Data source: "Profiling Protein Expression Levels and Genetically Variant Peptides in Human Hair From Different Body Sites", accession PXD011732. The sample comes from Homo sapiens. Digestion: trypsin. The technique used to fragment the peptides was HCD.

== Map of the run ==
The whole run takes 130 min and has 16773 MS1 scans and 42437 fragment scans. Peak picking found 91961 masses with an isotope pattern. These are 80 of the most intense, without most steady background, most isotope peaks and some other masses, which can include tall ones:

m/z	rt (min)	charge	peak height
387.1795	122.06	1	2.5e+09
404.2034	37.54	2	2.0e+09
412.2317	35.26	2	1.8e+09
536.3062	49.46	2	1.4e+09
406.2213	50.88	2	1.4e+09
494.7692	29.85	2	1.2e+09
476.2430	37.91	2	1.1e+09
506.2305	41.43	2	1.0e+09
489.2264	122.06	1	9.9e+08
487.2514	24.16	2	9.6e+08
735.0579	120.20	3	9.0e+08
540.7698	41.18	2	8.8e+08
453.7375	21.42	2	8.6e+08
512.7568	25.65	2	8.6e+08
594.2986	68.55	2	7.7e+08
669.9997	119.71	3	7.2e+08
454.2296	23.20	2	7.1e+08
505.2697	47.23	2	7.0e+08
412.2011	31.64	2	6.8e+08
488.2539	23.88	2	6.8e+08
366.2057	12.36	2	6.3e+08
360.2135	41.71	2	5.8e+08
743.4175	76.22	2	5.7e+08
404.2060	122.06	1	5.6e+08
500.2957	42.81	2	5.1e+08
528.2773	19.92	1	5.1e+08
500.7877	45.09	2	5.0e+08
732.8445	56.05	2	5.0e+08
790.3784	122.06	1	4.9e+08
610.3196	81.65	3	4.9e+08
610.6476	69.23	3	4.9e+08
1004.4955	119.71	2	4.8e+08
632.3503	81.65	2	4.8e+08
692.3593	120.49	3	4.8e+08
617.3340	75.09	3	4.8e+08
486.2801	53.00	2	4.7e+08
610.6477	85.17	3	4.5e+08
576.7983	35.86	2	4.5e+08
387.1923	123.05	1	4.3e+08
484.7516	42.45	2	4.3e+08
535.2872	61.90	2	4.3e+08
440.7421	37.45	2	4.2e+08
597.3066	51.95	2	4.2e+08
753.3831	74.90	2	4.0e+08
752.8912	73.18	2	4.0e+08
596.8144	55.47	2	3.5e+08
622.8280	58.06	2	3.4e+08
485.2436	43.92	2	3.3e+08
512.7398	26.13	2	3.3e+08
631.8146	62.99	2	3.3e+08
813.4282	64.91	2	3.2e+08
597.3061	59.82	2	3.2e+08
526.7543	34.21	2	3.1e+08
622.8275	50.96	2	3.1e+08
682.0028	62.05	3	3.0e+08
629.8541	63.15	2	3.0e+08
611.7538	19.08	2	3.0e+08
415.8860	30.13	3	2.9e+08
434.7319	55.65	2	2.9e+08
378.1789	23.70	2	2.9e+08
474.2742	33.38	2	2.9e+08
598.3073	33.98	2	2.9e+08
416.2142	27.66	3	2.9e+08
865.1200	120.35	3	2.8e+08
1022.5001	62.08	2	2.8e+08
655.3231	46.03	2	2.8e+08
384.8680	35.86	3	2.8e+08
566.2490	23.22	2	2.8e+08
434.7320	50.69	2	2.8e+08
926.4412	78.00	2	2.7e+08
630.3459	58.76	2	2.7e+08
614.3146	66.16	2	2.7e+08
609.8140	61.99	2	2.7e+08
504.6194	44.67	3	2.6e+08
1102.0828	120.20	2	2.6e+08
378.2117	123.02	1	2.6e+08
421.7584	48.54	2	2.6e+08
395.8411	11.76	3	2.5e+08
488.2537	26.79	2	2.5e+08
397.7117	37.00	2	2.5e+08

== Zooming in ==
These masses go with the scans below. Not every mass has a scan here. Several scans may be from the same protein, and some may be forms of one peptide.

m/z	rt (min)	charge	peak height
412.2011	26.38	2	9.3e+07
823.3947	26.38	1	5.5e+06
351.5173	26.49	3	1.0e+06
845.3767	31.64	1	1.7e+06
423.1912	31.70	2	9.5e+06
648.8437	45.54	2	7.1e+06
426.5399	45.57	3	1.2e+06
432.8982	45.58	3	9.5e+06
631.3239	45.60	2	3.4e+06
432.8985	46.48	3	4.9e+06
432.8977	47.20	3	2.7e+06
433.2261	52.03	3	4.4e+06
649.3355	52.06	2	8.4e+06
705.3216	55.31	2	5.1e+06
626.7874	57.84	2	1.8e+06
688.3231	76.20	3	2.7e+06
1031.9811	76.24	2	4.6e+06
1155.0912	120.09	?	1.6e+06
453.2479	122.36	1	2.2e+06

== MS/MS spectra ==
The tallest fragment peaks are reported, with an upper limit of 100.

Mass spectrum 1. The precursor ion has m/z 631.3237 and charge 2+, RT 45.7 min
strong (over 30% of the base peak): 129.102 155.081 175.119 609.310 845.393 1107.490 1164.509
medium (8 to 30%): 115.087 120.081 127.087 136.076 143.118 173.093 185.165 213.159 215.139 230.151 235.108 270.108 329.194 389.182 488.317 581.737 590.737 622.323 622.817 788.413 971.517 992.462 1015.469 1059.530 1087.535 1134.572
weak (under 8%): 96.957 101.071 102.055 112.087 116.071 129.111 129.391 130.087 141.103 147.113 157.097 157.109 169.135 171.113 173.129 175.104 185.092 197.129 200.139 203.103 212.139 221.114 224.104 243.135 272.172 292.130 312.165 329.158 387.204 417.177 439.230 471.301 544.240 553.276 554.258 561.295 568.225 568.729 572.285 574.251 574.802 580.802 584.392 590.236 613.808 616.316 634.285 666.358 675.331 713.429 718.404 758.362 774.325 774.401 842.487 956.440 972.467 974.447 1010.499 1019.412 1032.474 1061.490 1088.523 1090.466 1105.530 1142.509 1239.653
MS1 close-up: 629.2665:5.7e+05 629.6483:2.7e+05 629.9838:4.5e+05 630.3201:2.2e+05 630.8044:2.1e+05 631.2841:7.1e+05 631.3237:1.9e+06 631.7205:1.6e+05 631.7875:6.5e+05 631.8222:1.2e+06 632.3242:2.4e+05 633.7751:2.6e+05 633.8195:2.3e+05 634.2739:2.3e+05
Matched peaks:
175.119	y1
622.817	precursor-NH3^2
622.323	precursor-H2O^2
1059.530	a9
1015.469	y8-NH3
1087.535	b9
488.317	y4
136.076	immonium Y
230.151	b2
544.240	b4
718.404	y6
112.087	immonium R-NH3
580.802	y9^2
102.055	immonium E
974.447	b8
212.139	b2-H2O
157.109	y1-H2O
572.285	y9-NH3^2
956.440	b8-H2O
471.301	y4-NH3
774.325	b6
Ranked matches:
#1 TKYETELSLR, carrying a sodium ion in place of a proton (+21.982 Da) at an undetermined site, probability 0.90
Protein: Keratin, type I cuticular Ha3-I (KRT33A, O76009) (or a close relative)

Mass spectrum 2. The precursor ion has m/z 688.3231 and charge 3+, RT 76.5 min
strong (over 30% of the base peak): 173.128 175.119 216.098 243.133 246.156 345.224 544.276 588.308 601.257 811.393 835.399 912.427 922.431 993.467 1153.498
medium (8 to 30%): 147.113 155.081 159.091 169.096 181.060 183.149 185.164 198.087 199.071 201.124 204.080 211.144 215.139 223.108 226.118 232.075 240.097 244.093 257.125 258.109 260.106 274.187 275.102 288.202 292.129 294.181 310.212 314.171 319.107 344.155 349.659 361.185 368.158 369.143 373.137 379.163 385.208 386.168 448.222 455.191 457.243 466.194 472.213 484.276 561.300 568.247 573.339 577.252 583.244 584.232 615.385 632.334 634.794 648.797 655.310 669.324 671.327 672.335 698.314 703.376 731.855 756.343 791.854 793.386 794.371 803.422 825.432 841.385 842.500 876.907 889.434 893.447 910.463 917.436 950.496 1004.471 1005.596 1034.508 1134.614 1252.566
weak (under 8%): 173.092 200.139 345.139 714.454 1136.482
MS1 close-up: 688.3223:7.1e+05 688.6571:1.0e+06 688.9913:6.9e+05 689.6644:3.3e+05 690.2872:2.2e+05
Matched peaks:
601.257	b5
922.431	y7
1153.498	y9
993.467	y8
811.393	b7
544.276	y4
835.399	y6
216.098	b2
910.463	b8
672.335	y5
294.181	y2
183.149	int(PL-CO)
147.113	y1
211.144	int(PL)
240.097	int(QE-H2O)
584.232	b5-NH3
472.213	b4
204.080	int(C[Carbamidomethyl]A-CO)
1252.566	y10
457.243	y3
386.168	int(QQE)
583.244	b5-H2O
232.075	int(C[Carbamidomethyl]A)
257.125	int(QQ)
344.155	b3
258.109	int(QE)
655.310	y5-NH3
698.314	b6
794.371	b7-NH3
319.107	int(C[Carbamidomethyl]AS)
310.212	int(PLV)
466.194	int(SYQS)
292.129	int(YQ)
731.855	y12^2
568.247	y9-H2O^2
793.386	b7-H2O
455.191	b4-NH3
379.163	int(SYQ)
199.071	b2-NH3
198.087	b2-H2O
260.106	int(VC[Carbamidomethyl])
368.158	int(QQE-H2O)
577.252	y9^2
Ranked matches:
#1 SQQQEPLVC[Carbamidomethyl]ASYQSYFK, probability 0.99
Protein: Keratin, type I cuticular Ha3-I (KRT33A, O76009) (or a close relative)

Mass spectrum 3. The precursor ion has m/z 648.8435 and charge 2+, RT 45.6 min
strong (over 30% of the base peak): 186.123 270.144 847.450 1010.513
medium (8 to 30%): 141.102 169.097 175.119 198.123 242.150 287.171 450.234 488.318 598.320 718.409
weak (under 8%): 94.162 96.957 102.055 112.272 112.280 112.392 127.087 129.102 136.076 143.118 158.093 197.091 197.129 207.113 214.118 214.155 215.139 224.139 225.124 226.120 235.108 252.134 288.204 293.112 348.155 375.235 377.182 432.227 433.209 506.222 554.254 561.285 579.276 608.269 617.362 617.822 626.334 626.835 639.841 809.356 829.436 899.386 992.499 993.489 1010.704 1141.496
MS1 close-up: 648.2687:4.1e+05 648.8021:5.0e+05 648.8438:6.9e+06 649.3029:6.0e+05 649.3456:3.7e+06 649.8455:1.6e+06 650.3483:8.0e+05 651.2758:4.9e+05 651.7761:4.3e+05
Relative to scan 1, this peptide measures about 35.04 Da heavier. The peaks in common include scan 1's y1, y4 and y6. Shifted by that mass, divided by the ion's charge: scan 1's b4 to 579.276, y9^2 to 598.320.
Matched peaks:
1010.513	y8
270.144	b2-NH3
847.450	y7
718.409	y6
598.320	y9^2
175.119	y1
450.234	b3
287.171	b2
488.318	y4
639.841	precursor-H2O^2
617.362	y5
375.235	y3
992.499	y8-H2O
579.276	b4
136.076	immonium Y
829.436	y7-H2O
993.489	y8-NH3
433.209	b3-NH3
288.204	y2
293.112	int(YE)
158.093	y1-NH3
432.227	b3-H2O
102.055	immonium E
Ranked matches:
#1 TK[Carbamidomethyl]YETELSLR, probability 0.85
#2 none of these, probability 0.15
Protein: Keratin, type I cuticular Ha3-I (KRT33A, O76009) (or a close relative)

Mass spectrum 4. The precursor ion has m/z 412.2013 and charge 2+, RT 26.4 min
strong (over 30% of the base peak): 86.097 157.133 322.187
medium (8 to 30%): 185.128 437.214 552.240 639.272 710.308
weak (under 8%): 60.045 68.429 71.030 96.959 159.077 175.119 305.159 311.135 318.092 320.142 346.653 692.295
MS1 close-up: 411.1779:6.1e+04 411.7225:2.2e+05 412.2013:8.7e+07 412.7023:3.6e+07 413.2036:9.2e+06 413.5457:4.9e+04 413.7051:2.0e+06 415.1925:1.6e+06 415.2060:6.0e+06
Matched peaks:
86.097	immonium L/I
322.187	y2
157.133	a2
639.272	y5
185.128	b2
437.214	y3
710.308	y6
552.240	y4
175.119	y1
305.159	y2-NH3
60.045	immonium S
318.092	int(SDD)
320.142	y5^2
692.295	y6-H2O
159.077	int(AS)
346.653	y6-H2O^2
311.135	y5-H2O^2
Ranked matches:
#1 LASDDFR, probability 0.99
Protein: Keratin, type I cuticular Ha3-I (KRT33A, O76009) (or a close relative)

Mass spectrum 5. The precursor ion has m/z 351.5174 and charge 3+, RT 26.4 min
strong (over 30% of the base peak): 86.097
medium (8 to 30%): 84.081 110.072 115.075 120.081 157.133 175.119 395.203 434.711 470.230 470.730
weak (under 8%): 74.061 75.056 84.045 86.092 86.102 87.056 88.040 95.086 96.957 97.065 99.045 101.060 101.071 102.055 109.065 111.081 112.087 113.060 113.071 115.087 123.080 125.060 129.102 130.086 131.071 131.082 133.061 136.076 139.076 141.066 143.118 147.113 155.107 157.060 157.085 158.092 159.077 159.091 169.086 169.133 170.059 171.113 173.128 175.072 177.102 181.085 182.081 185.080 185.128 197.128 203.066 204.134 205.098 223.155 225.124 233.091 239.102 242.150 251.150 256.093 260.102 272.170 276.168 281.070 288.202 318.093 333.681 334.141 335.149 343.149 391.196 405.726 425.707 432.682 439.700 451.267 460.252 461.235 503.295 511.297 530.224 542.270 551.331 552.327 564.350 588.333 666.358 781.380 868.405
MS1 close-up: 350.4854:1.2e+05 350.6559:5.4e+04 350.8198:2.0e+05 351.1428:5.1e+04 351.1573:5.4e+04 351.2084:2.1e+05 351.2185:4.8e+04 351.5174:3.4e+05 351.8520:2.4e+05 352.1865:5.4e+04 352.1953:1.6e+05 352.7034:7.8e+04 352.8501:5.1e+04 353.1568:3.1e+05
Compared with scan 4, this peptide measures about 229.14 Da heavier. Shared peaks include that scan's b2. Moved by the same mass, divided by the ion's charge: scan 4's y2 to 551.331 (y4 here), y3 to 666.358 (y5 here), y4 to 781.380 (y6 here), y5 to 868.405 (y7 here), y5^2 to 434.711 (y7^2 here).
Matched peaks:
86.097	immonium L/I
434.711	y7^2
157.133	a2
470.730	y8^2 13C
470.230	y8^2
84.081	immonium K-NH3
120.081	immonium F
333.681	y5^2
131.082	int(AS-CO)
391.196	y6^2
129.102	y1-H2O
551.331	y4
666.358	y5
159.077	int(AS)
781.380	y6
147.113	y1
276.168	y4^2
203.066	int(SD)
185.128	b2
130.086	y1-NH3
175.072	int(SD-CO)
74.061	y1^2
141.066	int(AS-H2O)
112.087	immonium R-NH3
425.707	y7-H2O^2
88.040	immonium D
868.405	y7
318.093	int(SDD)
Ranked matches:
#1 LASDDFRTK, probability 0.99
Protein: Keratin, type I cuticular Ha3-I (KRT33A, O76009) (or a close relative)

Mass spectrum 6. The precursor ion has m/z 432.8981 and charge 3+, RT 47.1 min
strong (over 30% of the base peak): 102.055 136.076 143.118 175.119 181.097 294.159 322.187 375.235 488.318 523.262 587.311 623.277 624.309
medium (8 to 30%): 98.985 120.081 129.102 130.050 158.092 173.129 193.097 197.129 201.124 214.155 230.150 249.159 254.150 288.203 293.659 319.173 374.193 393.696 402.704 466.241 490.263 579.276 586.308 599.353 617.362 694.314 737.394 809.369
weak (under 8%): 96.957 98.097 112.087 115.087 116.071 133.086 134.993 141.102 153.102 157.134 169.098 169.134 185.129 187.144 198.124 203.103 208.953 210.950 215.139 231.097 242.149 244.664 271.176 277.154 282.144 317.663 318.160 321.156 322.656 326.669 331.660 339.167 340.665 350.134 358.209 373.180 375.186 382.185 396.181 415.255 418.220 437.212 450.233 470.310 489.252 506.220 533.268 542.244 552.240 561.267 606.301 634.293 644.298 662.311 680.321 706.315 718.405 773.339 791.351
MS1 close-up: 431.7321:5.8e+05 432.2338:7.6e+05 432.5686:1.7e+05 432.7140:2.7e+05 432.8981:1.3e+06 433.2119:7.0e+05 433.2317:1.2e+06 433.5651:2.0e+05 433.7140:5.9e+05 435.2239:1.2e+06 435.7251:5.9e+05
Matched peaks:
375.235	y3
488.318	y4
175.119	y1
102.055	immonium E
136.076	immonium Y
617.362	y5
599.353	y5-H2O
288.203	y2
158.092	y1-NH3
809.369	b6
579.276	b4
662.311	b5-H2O
561.267	b4-H2O
396.181	b6-H2O^2
791.351	b6-H2O
718.405	y6
680.321	b5
450.233	b3
358.209	y3-NH3
331.660	b5-H2O^2
271.176	y2-NH3
340.665	b5^2
112.087	immonium R-NH3
470.310	y4-H2O
244.664	y4^2
Ranked matches:
#1 [Carbamidomethyl]-TKYETELSLR, probability 0.45
#2 TKYE[Carbamidomethyl]TELSLR, probability 0.15
#3 TK[Carbamidomethyl]YETELSLR, probability 0.10
#4 none of these, probability 0.30
Too few site-determining ions to place the modification firmly.
Protein: Keratin, type I cuticular Ha3-I (KRT33A, O76009) (or a close relative), if the peptide is right

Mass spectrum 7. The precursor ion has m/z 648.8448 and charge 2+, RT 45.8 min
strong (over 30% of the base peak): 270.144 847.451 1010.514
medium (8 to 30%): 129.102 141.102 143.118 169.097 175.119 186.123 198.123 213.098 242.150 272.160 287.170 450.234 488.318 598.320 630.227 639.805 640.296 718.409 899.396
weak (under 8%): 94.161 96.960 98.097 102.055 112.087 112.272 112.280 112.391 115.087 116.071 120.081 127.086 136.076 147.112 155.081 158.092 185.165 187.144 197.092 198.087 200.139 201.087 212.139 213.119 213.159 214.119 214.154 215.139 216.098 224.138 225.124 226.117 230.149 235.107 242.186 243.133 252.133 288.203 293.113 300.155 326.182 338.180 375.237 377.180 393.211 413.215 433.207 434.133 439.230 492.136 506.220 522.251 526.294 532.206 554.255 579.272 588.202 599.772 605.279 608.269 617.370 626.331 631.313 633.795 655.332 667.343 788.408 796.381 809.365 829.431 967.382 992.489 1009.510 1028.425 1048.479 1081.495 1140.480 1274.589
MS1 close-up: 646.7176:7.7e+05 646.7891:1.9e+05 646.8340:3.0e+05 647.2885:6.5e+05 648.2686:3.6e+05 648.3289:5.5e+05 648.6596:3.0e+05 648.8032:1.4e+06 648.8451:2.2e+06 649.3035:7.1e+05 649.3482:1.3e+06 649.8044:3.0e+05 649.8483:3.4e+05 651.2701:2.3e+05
Same precursor as scan 3 and at about the same time. Shared peaks include that scan's y1, y2, y3, y4, y6, y7, y8 and y9^2.
Matched peaks:
1010.514	y8
270.144	b2-NH3
847.451	y7
598.320	y9^2
175.119	y1
718.409	y6
488.318	y4
450.234	b3
287.170	b2
136.076	immonium Y
225.124	int(EL-H2O)
375.237	y3
215.139	int(EL-CO)
579.272	b4
102.055	immonium E
158.092	y1-NH3
809.365	b6
293.113	int(YE)
112.087	immonium R-NH3
433.207	b3-NH3
288.203	y2
243.133	int(EL)
Ranked matches:
#1 TK[Carbamidomethyl]YETELSLR, probability 0.85
#2 none of these, probability 0.15
Protein: Keratin, type I cuticular Ha3-I (KRT33A, O76009) (or a close relative)

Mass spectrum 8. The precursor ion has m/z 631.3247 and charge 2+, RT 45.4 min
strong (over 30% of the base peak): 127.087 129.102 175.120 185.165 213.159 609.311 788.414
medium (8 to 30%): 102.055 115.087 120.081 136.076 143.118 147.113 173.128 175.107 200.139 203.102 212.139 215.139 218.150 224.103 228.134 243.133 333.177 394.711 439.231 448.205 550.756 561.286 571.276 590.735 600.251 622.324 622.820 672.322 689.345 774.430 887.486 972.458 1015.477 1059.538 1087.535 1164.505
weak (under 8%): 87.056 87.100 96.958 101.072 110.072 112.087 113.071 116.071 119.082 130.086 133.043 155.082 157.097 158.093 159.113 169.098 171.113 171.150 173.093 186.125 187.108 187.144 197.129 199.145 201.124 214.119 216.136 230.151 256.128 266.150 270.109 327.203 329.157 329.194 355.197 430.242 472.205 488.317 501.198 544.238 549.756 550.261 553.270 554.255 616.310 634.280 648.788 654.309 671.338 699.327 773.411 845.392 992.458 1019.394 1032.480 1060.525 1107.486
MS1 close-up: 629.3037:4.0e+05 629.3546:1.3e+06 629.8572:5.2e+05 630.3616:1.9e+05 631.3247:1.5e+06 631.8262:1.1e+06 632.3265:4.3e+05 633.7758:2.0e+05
Same neutral mass and time as scan 1, whose b2, b4, b9 and y4 are here too. So it is probably the same peptide, though this scan can't settle it alone.
Matched peaks: -
Ranked matches: none found

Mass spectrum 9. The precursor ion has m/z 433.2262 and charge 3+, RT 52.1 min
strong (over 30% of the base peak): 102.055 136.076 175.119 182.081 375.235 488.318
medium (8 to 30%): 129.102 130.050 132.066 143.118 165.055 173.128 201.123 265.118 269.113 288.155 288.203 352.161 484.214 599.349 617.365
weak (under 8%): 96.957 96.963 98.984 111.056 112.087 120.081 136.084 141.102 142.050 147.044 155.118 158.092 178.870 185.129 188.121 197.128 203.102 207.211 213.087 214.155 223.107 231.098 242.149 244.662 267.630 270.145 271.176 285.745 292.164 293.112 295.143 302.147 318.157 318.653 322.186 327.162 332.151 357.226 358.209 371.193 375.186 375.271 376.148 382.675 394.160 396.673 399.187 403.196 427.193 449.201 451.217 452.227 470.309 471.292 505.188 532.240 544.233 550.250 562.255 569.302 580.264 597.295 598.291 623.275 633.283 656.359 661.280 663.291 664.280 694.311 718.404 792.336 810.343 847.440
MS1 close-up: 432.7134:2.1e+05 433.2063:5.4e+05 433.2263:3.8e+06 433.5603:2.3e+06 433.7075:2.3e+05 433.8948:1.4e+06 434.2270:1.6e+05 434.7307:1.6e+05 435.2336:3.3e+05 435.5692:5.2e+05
Relative to scan 7, the neutral mass is about 0.98 Da heavier. The peaks in common include that scan's y1, y2, y3, y4, y6 and y7. Moved by the same mass: scan 7's b2 to 288.155, b3 to 451.217, b4 to 580.264, b6 to 810.343.
Matched peaks:
375.235	y3
488.318	y4
136.076	immonium Y
102.055	immonium E
175.119	y1
288.203	y2
617.365	y5
599.349	y5-H2O
288.155	b2
201.123	int(LS)
173.128	int(LS-CO)
265.118	int(YE-CO)
718.404	y6
244.662	y4^2
663.291	b5-H2O
271.176	y2-NH3
293.112	int(YE)
332.151	b5-H2O^2
158.092	y1-NH3
470.309	y4-H2O
231.098	int(ET)
270.145	b2-H2O
203.102	int(ET-CO)
471.292	y4-NH3
376.148	int(YET-H2O)
213.087	int(ET-H2O)
810.343	b6
792.336	b6-H2O
358.209	y3-NH3
451.217	b3
847.440	y7
664.280	b5-NH3
396.673	b6-H2O^2
188.121	y3^2
562.255	b4-H2O
112.087	immonium R-NH3
394.160	int(YET)
580.264	b4
357.226	y3-H2O
Ranked matches:
#1 TK[Carboxymethyl]YETELSLR, probability 0.60
#2 [Carboxymethyl]-TKYETELSLR, probability 0.10
#3 none of these, probability 0.30
Too few site-determining ions to place the modification firmly.
Protein: Keratin, type I cuticular Ha3-I (KRT33A, O76009) (or a close relative), if the peptide is right

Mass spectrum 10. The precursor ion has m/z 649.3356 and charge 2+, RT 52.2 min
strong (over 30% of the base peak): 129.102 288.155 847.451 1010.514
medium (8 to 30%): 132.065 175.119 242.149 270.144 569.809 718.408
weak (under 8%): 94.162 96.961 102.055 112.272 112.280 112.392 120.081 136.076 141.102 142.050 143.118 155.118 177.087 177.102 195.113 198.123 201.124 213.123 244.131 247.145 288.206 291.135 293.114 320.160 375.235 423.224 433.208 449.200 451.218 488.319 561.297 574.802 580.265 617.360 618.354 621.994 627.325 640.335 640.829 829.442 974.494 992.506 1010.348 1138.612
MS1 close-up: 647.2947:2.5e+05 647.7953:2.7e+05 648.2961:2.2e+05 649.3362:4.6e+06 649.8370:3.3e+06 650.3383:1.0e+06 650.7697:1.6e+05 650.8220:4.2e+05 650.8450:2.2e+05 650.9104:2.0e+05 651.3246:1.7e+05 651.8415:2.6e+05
Matched peaks: -
Ranked matches: not identified

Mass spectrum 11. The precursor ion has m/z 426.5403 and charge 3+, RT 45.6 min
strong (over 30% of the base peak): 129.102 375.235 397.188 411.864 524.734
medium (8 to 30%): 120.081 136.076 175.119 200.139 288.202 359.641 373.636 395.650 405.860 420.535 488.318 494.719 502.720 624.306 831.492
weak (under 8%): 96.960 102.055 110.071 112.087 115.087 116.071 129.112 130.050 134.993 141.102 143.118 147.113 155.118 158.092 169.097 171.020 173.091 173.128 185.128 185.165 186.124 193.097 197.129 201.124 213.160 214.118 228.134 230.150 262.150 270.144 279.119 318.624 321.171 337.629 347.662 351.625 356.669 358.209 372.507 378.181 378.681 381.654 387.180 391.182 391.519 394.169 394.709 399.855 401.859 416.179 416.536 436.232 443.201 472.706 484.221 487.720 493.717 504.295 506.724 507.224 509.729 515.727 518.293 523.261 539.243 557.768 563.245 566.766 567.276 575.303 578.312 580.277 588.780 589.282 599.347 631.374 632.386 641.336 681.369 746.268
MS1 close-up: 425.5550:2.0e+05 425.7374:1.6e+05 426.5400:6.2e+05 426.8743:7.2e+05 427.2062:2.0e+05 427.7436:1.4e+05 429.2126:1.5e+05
Compared with scan 3, this peptide measures about 19.07 Da lighter. Recurring here: scan 3's y1, y2, y3 and y4. Shifted by that mass, divided by the ion's charge: that scan's y9^2 to 588.780.
Matched peaks:
375.235	y3
524.734	y8^2
175.119	y1
488.318	y4
395.650	b6^2
136.076	immonium Y
288.202	y2
420.535	precursor-H2O^3
102.055	immonium E
515.727	y8-H2O^2
378.681	y6^2
158.092	y1-NH3
443.201	y7^2
129.112	immonium R
358.209	y3-NH3
112.087	immonium R-NH3
230.150	b2
588.780	y9^2
Ranked matches:
#1 TKYETELSLR with a calcium ion in place of two protons (+37.947 Da); the site is not settled, probability 0.90
Protein: Keratin, type I cuticular Ha3-I (KRT33A, O76009) (or a close relative)

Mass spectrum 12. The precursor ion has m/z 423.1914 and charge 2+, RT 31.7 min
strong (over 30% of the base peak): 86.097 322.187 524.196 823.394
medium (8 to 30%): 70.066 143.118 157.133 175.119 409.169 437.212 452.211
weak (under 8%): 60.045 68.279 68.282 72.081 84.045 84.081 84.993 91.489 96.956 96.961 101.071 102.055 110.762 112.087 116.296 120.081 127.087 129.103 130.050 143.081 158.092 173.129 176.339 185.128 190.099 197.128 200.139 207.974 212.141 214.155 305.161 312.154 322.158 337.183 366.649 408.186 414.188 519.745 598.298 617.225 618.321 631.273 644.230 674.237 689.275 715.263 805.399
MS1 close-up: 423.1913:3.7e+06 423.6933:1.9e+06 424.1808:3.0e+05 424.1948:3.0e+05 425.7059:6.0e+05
Against scan 4, the neutral mass is about 21.98 Da heavier. Recurring here: that scan's b2, y1, y2 and y3.
Matched peaks:
322.187	y2
524.196	b5
86.097	immonium L/I
175.119	y1
409.169	b4
437.212	y3
157.133	a2
112.087	immonium R-NH3
414.188	precursor-H2O^2
120.081	immonium F
158.092	y1-NH3
644.230	y5-NH3
305.161	y2-NH3
185.128	b2
715.263	y6-NH3
366.649	y6^2
60.045	immonium S
Ranked matches:
#1 LASDDFR with a sodium ion in place of a proton (+21.982 Da); the site is not settled, probability 0.90
Protein: Keratin, type I cuticular Ha3-I (KRT33A, O76009) (or a close relative)

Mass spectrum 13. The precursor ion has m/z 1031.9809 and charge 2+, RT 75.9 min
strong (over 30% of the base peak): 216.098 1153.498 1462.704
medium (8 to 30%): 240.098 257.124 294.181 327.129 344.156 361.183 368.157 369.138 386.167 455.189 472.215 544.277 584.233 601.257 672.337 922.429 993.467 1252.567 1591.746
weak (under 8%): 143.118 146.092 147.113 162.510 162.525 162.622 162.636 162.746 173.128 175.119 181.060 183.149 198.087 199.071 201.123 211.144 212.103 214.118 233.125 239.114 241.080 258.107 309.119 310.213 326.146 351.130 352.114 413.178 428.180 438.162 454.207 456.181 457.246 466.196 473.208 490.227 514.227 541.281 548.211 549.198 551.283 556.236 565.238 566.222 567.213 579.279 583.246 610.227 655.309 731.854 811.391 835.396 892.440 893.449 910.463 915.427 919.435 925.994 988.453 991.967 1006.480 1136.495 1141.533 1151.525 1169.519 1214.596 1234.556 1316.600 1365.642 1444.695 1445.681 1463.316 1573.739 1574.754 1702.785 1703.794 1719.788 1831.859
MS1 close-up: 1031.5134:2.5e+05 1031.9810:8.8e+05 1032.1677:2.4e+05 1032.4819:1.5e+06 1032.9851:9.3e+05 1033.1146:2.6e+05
The same neutral mass as scan 2, in a different charge state. Recurring here: that scan's y4, y5, y6, y7, y8, y9, y10 and y12^2.
Matched peaks:
1462.704	y12
1153.498	y9
216.098	b2
601.257	b5
257.124	int(QQ)
240.098	int(QE-H2O)
1252.567	y10
344.156	b3
386.167	int(QQE)
472.215	b4
1591.746	y13
993.467	y8
368.157	int(QQE-H2O)
922.429	y7
544.277	y4
455.189	b4-NH3
584.233	b5-NH3
294.181	y2
672.337	y5
327.129	b3-NH3
258.107	int(QE)
835.396	y6
583.246	b5-H2O
731.854	y12^2
910.463	b8
1703.794	y14-NH3 13C
915.427	y15-H2O^2
199.071	b2-NH3
457.246	y3
1702.785	y14-NH3
147.113	y1
211.144	int(PL)
655.309	y5-NH3
1574.754	y13-H2O 13C
466.196	int(SYQS)
183.149	int(PL-CO)
1573.739	y13-H2O
811.391	b7
1365.642	y11
310.213	int(PLV)
1445.681	y12-NH3
1444.695	y12-H2O
198.087	b2-H2O
326.146	b3-H2O
541.281	int(PLVC[Carbamidomethyl]A)
1141.533	b10
454.207	b4-H2O
1234.556	y10-H2O
514.227	int(QQQE)
Ranked matches:
#1 SQQQEPLVC[Carbamidomethyl]ASYQSYFK, probability 0.99
Protein: Keratin, type I cuticular Ha3-I (KRT33A, O76009) (or a close relative)

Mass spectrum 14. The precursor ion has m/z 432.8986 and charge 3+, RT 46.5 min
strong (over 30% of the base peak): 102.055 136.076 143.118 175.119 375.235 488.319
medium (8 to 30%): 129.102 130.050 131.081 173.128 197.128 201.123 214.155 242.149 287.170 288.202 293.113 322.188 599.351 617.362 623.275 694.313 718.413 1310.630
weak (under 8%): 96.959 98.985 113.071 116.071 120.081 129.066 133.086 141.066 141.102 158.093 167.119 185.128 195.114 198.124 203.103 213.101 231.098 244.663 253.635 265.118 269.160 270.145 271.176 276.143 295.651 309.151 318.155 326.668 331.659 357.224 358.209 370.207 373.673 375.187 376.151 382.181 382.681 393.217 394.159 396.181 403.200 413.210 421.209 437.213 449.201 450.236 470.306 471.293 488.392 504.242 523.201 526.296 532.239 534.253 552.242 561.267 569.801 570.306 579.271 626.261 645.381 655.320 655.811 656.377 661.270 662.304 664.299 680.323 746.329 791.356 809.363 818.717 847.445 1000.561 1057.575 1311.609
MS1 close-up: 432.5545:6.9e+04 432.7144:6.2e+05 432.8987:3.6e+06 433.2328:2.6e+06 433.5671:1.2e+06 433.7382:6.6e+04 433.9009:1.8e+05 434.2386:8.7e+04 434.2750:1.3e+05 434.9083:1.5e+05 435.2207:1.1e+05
Same neutral mass as scan 7, at another charge. A modification may sit on another residue here, which would move the fragments between the two sites. Shared peaks include scan 7's b4, b6, y1, y2, y3, y4, y6 and y7.
Matched peaks:
375.235	y3
488.319	y4
102.055	immonium E
175.119	y1
136.076	immonium Y
617.362	y5
131.081	a1
599.351	y5-H2O
288.202	y2
293.113	int(YE)
287.170	b2
201.123	int(LS)
718.413	y6
173.128	int(LS-CO)
244.663	y4^2
662.304	b5-H2O
394.159	int(YET)
271.176	y2-NH3
158.093	y1-NH3
231.098	int(ET)
203.103	int(ET-CO)
265.118	int(YE-CO)
396.181	b6-H2O^2
579.271	b4
470.306	y4-H2O
809.363	b6
471.293	y4-NH3
561.267	b4-H2O
269.160	b2-H2O
570.306	y9^2 13C
569.801	y9^2
376.151	int(YET-H2O)
450.236	b3
847.445	y7
680.323	b5
331.659	b5-H2O^2
358.209	y3-NH3
523.201	int(YETE)
421.209	int(KYE)
270.145	b2-NH3
791.356	b6-H2O
357.224	y3-H2O
403.200	int(KYE-H2O)
Ranked matches:
#1 [Carbamidomethyl]-TKYETELSLR, probability 0.75
#2 none of these, probability 0.25
Protein: Keratin, type I cuticular Ha3-I (KRT33A, O76009) (or a close relative), if the peptide is right

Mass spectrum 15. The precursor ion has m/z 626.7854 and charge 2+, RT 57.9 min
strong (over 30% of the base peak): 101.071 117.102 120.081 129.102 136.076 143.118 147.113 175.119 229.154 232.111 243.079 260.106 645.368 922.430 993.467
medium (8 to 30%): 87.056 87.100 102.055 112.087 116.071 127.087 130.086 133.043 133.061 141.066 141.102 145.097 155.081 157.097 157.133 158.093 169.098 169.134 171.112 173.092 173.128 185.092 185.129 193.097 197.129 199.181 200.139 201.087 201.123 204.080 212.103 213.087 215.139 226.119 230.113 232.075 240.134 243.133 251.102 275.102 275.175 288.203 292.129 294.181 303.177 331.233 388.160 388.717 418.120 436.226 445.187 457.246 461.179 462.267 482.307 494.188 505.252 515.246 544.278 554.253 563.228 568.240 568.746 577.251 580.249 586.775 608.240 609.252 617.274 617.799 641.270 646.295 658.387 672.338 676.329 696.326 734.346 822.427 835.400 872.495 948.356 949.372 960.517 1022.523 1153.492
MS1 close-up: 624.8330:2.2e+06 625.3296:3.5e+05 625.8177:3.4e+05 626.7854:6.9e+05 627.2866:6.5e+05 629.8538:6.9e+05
Relative to scan 13, this peptide measures about 810.39 Da lighter. Shared peaks include scan 13's y2, y3, y4, y5, y6, y7, y8 and y9.
Matched peaks:
993.467	y8
136.076	immonium Y
120.081	immonium F
922.430	y7
101.071	immonium Q
260.106	b2
147.113	y1
129.102	y1-H2O
232.111	a2
544.278	y4
835.400	y6
1153.492	y9
672.338	y5
294.181	y2
133.043	immonium C(cam)
130.086	y1-NH3
457.246	y3
568.746	y9-NH3^2
568.240	y9-H2O^2
577.251	y9^2
563.228	b5-H2O
Ranked matches:
#1 VC[Carbamidomethyl]ASYQSYFK, probability 0.99
Protein: Keratin, type I cuticular Ha3-I (KRT33A, O76009) (or a close relative)

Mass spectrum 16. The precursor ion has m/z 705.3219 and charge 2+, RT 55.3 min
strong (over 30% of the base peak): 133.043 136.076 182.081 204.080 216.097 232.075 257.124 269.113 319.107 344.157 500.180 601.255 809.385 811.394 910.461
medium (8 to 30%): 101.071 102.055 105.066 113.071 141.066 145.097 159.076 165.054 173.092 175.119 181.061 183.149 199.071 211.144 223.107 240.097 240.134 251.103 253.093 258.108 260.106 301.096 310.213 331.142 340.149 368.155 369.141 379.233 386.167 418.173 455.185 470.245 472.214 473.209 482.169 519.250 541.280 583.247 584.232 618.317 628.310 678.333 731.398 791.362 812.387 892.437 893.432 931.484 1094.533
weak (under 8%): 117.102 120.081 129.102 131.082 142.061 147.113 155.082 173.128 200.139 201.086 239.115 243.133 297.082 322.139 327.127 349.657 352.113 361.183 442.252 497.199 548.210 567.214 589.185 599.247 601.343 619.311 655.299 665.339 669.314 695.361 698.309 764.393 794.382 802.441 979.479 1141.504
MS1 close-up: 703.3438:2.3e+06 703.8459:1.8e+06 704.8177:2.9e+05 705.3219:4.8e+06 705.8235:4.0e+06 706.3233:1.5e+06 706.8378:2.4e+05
Relative to scan 13, the neutral mass is about 653.32 Da lighter. The peaks in common include scan 13's b2, b3, b4, b5, b7 and b8. Moved by the same mass: scan 13's y6 to 182.081 (y1 here), y7 to 269.113 (y2 here), y8 to 340.149 (y3 here), y9 to 500.180 (y4 here), y10 to 599.247 (y5 here).
Matched peaks:
269.113	y2
232.075	int(C[Carbamidomethyl]A)
182.081	y1
601.255	b5
319.107	int(C[Carbamidomethyl]AS)
809.385	y7
133.043	immonium C(cam)
500.180	y4
216.097	b2
136.076	immonium Y
204.080	int(C[Carbamidomethyl]A-CO)
910.461	b8
811.394	b7
344.157	b3
257.124	int(QQ)
584.232	b5-NH3
472.214	b4
386.167	int(QQE)
260.106	int(VC[Carbamidomethyl])
240.097	int(QE-H2O)
101.071	immonium Q
368.155	int(QQE-H2O)
310.213	int(PLV)
482.169	y4-H2O
251.103	y2-H2O
211.144	int(PL)
331.142	int(VC[Carbamidomethyl]A)
159.076	int(AS)
470.245	int(PLVC[Carbamidomethyl])
541.280	int(PLVC[Carbamidomethyl]A)
340.149	y3
628.310	int(PLVC[Carbamidomethyl]AS)
258.108	int(QE)
301.096	int(C[Carbamidomethyl]AS-H2O)
893.432	b8-NH3
183.149	int(PL-CO)
418.173	int(VC[Carbamidomethyl]AS)
199.071	b2-NH3
583.247	b5-H2O
102.055	immonium E
455.185	b4-NH3
141.066	int(AS-H2O)
327.127	b3-NH3
131.082	int(AS-CO)
698.309	b6
322.139	y3-H2O
599.247	y5
Ranked matches:
#1 SQQQEPLVC[Carbamidomethyl]ASY, probability 0.99
Protein: Keratin, type I cuticular Ha3-I (KRT33A, O76009) (or a close relative)

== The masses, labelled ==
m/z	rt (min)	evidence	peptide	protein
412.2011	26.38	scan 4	LASDDFR	KRT33A (or a close relative)
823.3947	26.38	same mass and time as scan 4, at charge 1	LASDDFR	KRT33A (or a close relative)
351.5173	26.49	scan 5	LASDDFRTK	KRT33A (or a close relative)
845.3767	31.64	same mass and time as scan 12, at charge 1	LASDDFR + a sodium ion in place of a proton (+21.982 Da) (site open)	KRT33A (or a close relative)
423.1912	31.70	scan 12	LASDDFR plus a sodium ion in place of a proton (+21.982 Da), site not determined	KRT33A (or a close relative)
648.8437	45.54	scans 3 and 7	TK[Carbamidomethyl]YETELSLR	KRT33A (or a close relative)
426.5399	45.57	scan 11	TKYETELSLR, carrying a calcium ion in place of two protons (+37.947 Da) at an undetermined site	KRT33A (or a close relative)
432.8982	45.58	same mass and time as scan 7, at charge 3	TK[Carbamidomethyl]YETELSLR	KRT33A (or a close relative)
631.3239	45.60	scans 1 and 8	TKYETELSLR, carrying a sodium ion in place of a proton (+21.982 Da) at an undetermined site	KRT33A (or a close relative)
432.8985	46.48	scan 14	[Carbamidomethyl]-TKYETELSLR (uncertain)	KRT33A (or a close relative), if the peptide is right
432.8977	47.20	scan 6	[Carbamidomethyl]-TKYETELSLR (only a guess)	KRT33A (or a close relative), if the peptide is right
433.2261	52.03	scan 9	TK[Carboxymethyl]YETELSLR (uncertain)	KRT33A (or a close relative), if the peptide is right
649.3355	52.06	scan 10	unlabelled	-
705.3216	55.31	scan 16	SQQQEPLVC[Carbamidomethyl]ASY	KRT33A (or a close relative)
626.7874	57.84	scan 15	VC[Carbamidomethyl]ASYQSYFK	KRT33A (or a close relative)
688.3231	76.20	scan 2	SQQQEPLVC[Carbamidomethyl]ASYQSYFK	KRT33A (or a close relative)
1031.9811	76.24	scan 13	SQQQEPLVC[Carbamidomethyl]ASYQSYFK	KRT33A (or a close relative)
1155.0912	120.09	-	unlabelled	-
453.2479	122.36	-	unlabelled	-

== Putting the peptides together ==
- Scans 1, 2, 3, 4, 5, 7, 11, 12, 13, 15 and 16: 6 peptides of Keratin, type I cuticular Ha3-I (KRT33A, O76009). These scans cover residues 92-108 and 136-152 of its 404 residues. 2 of the peptides could also come from a close relative. Scans 6, 9 and 14 may belong here too.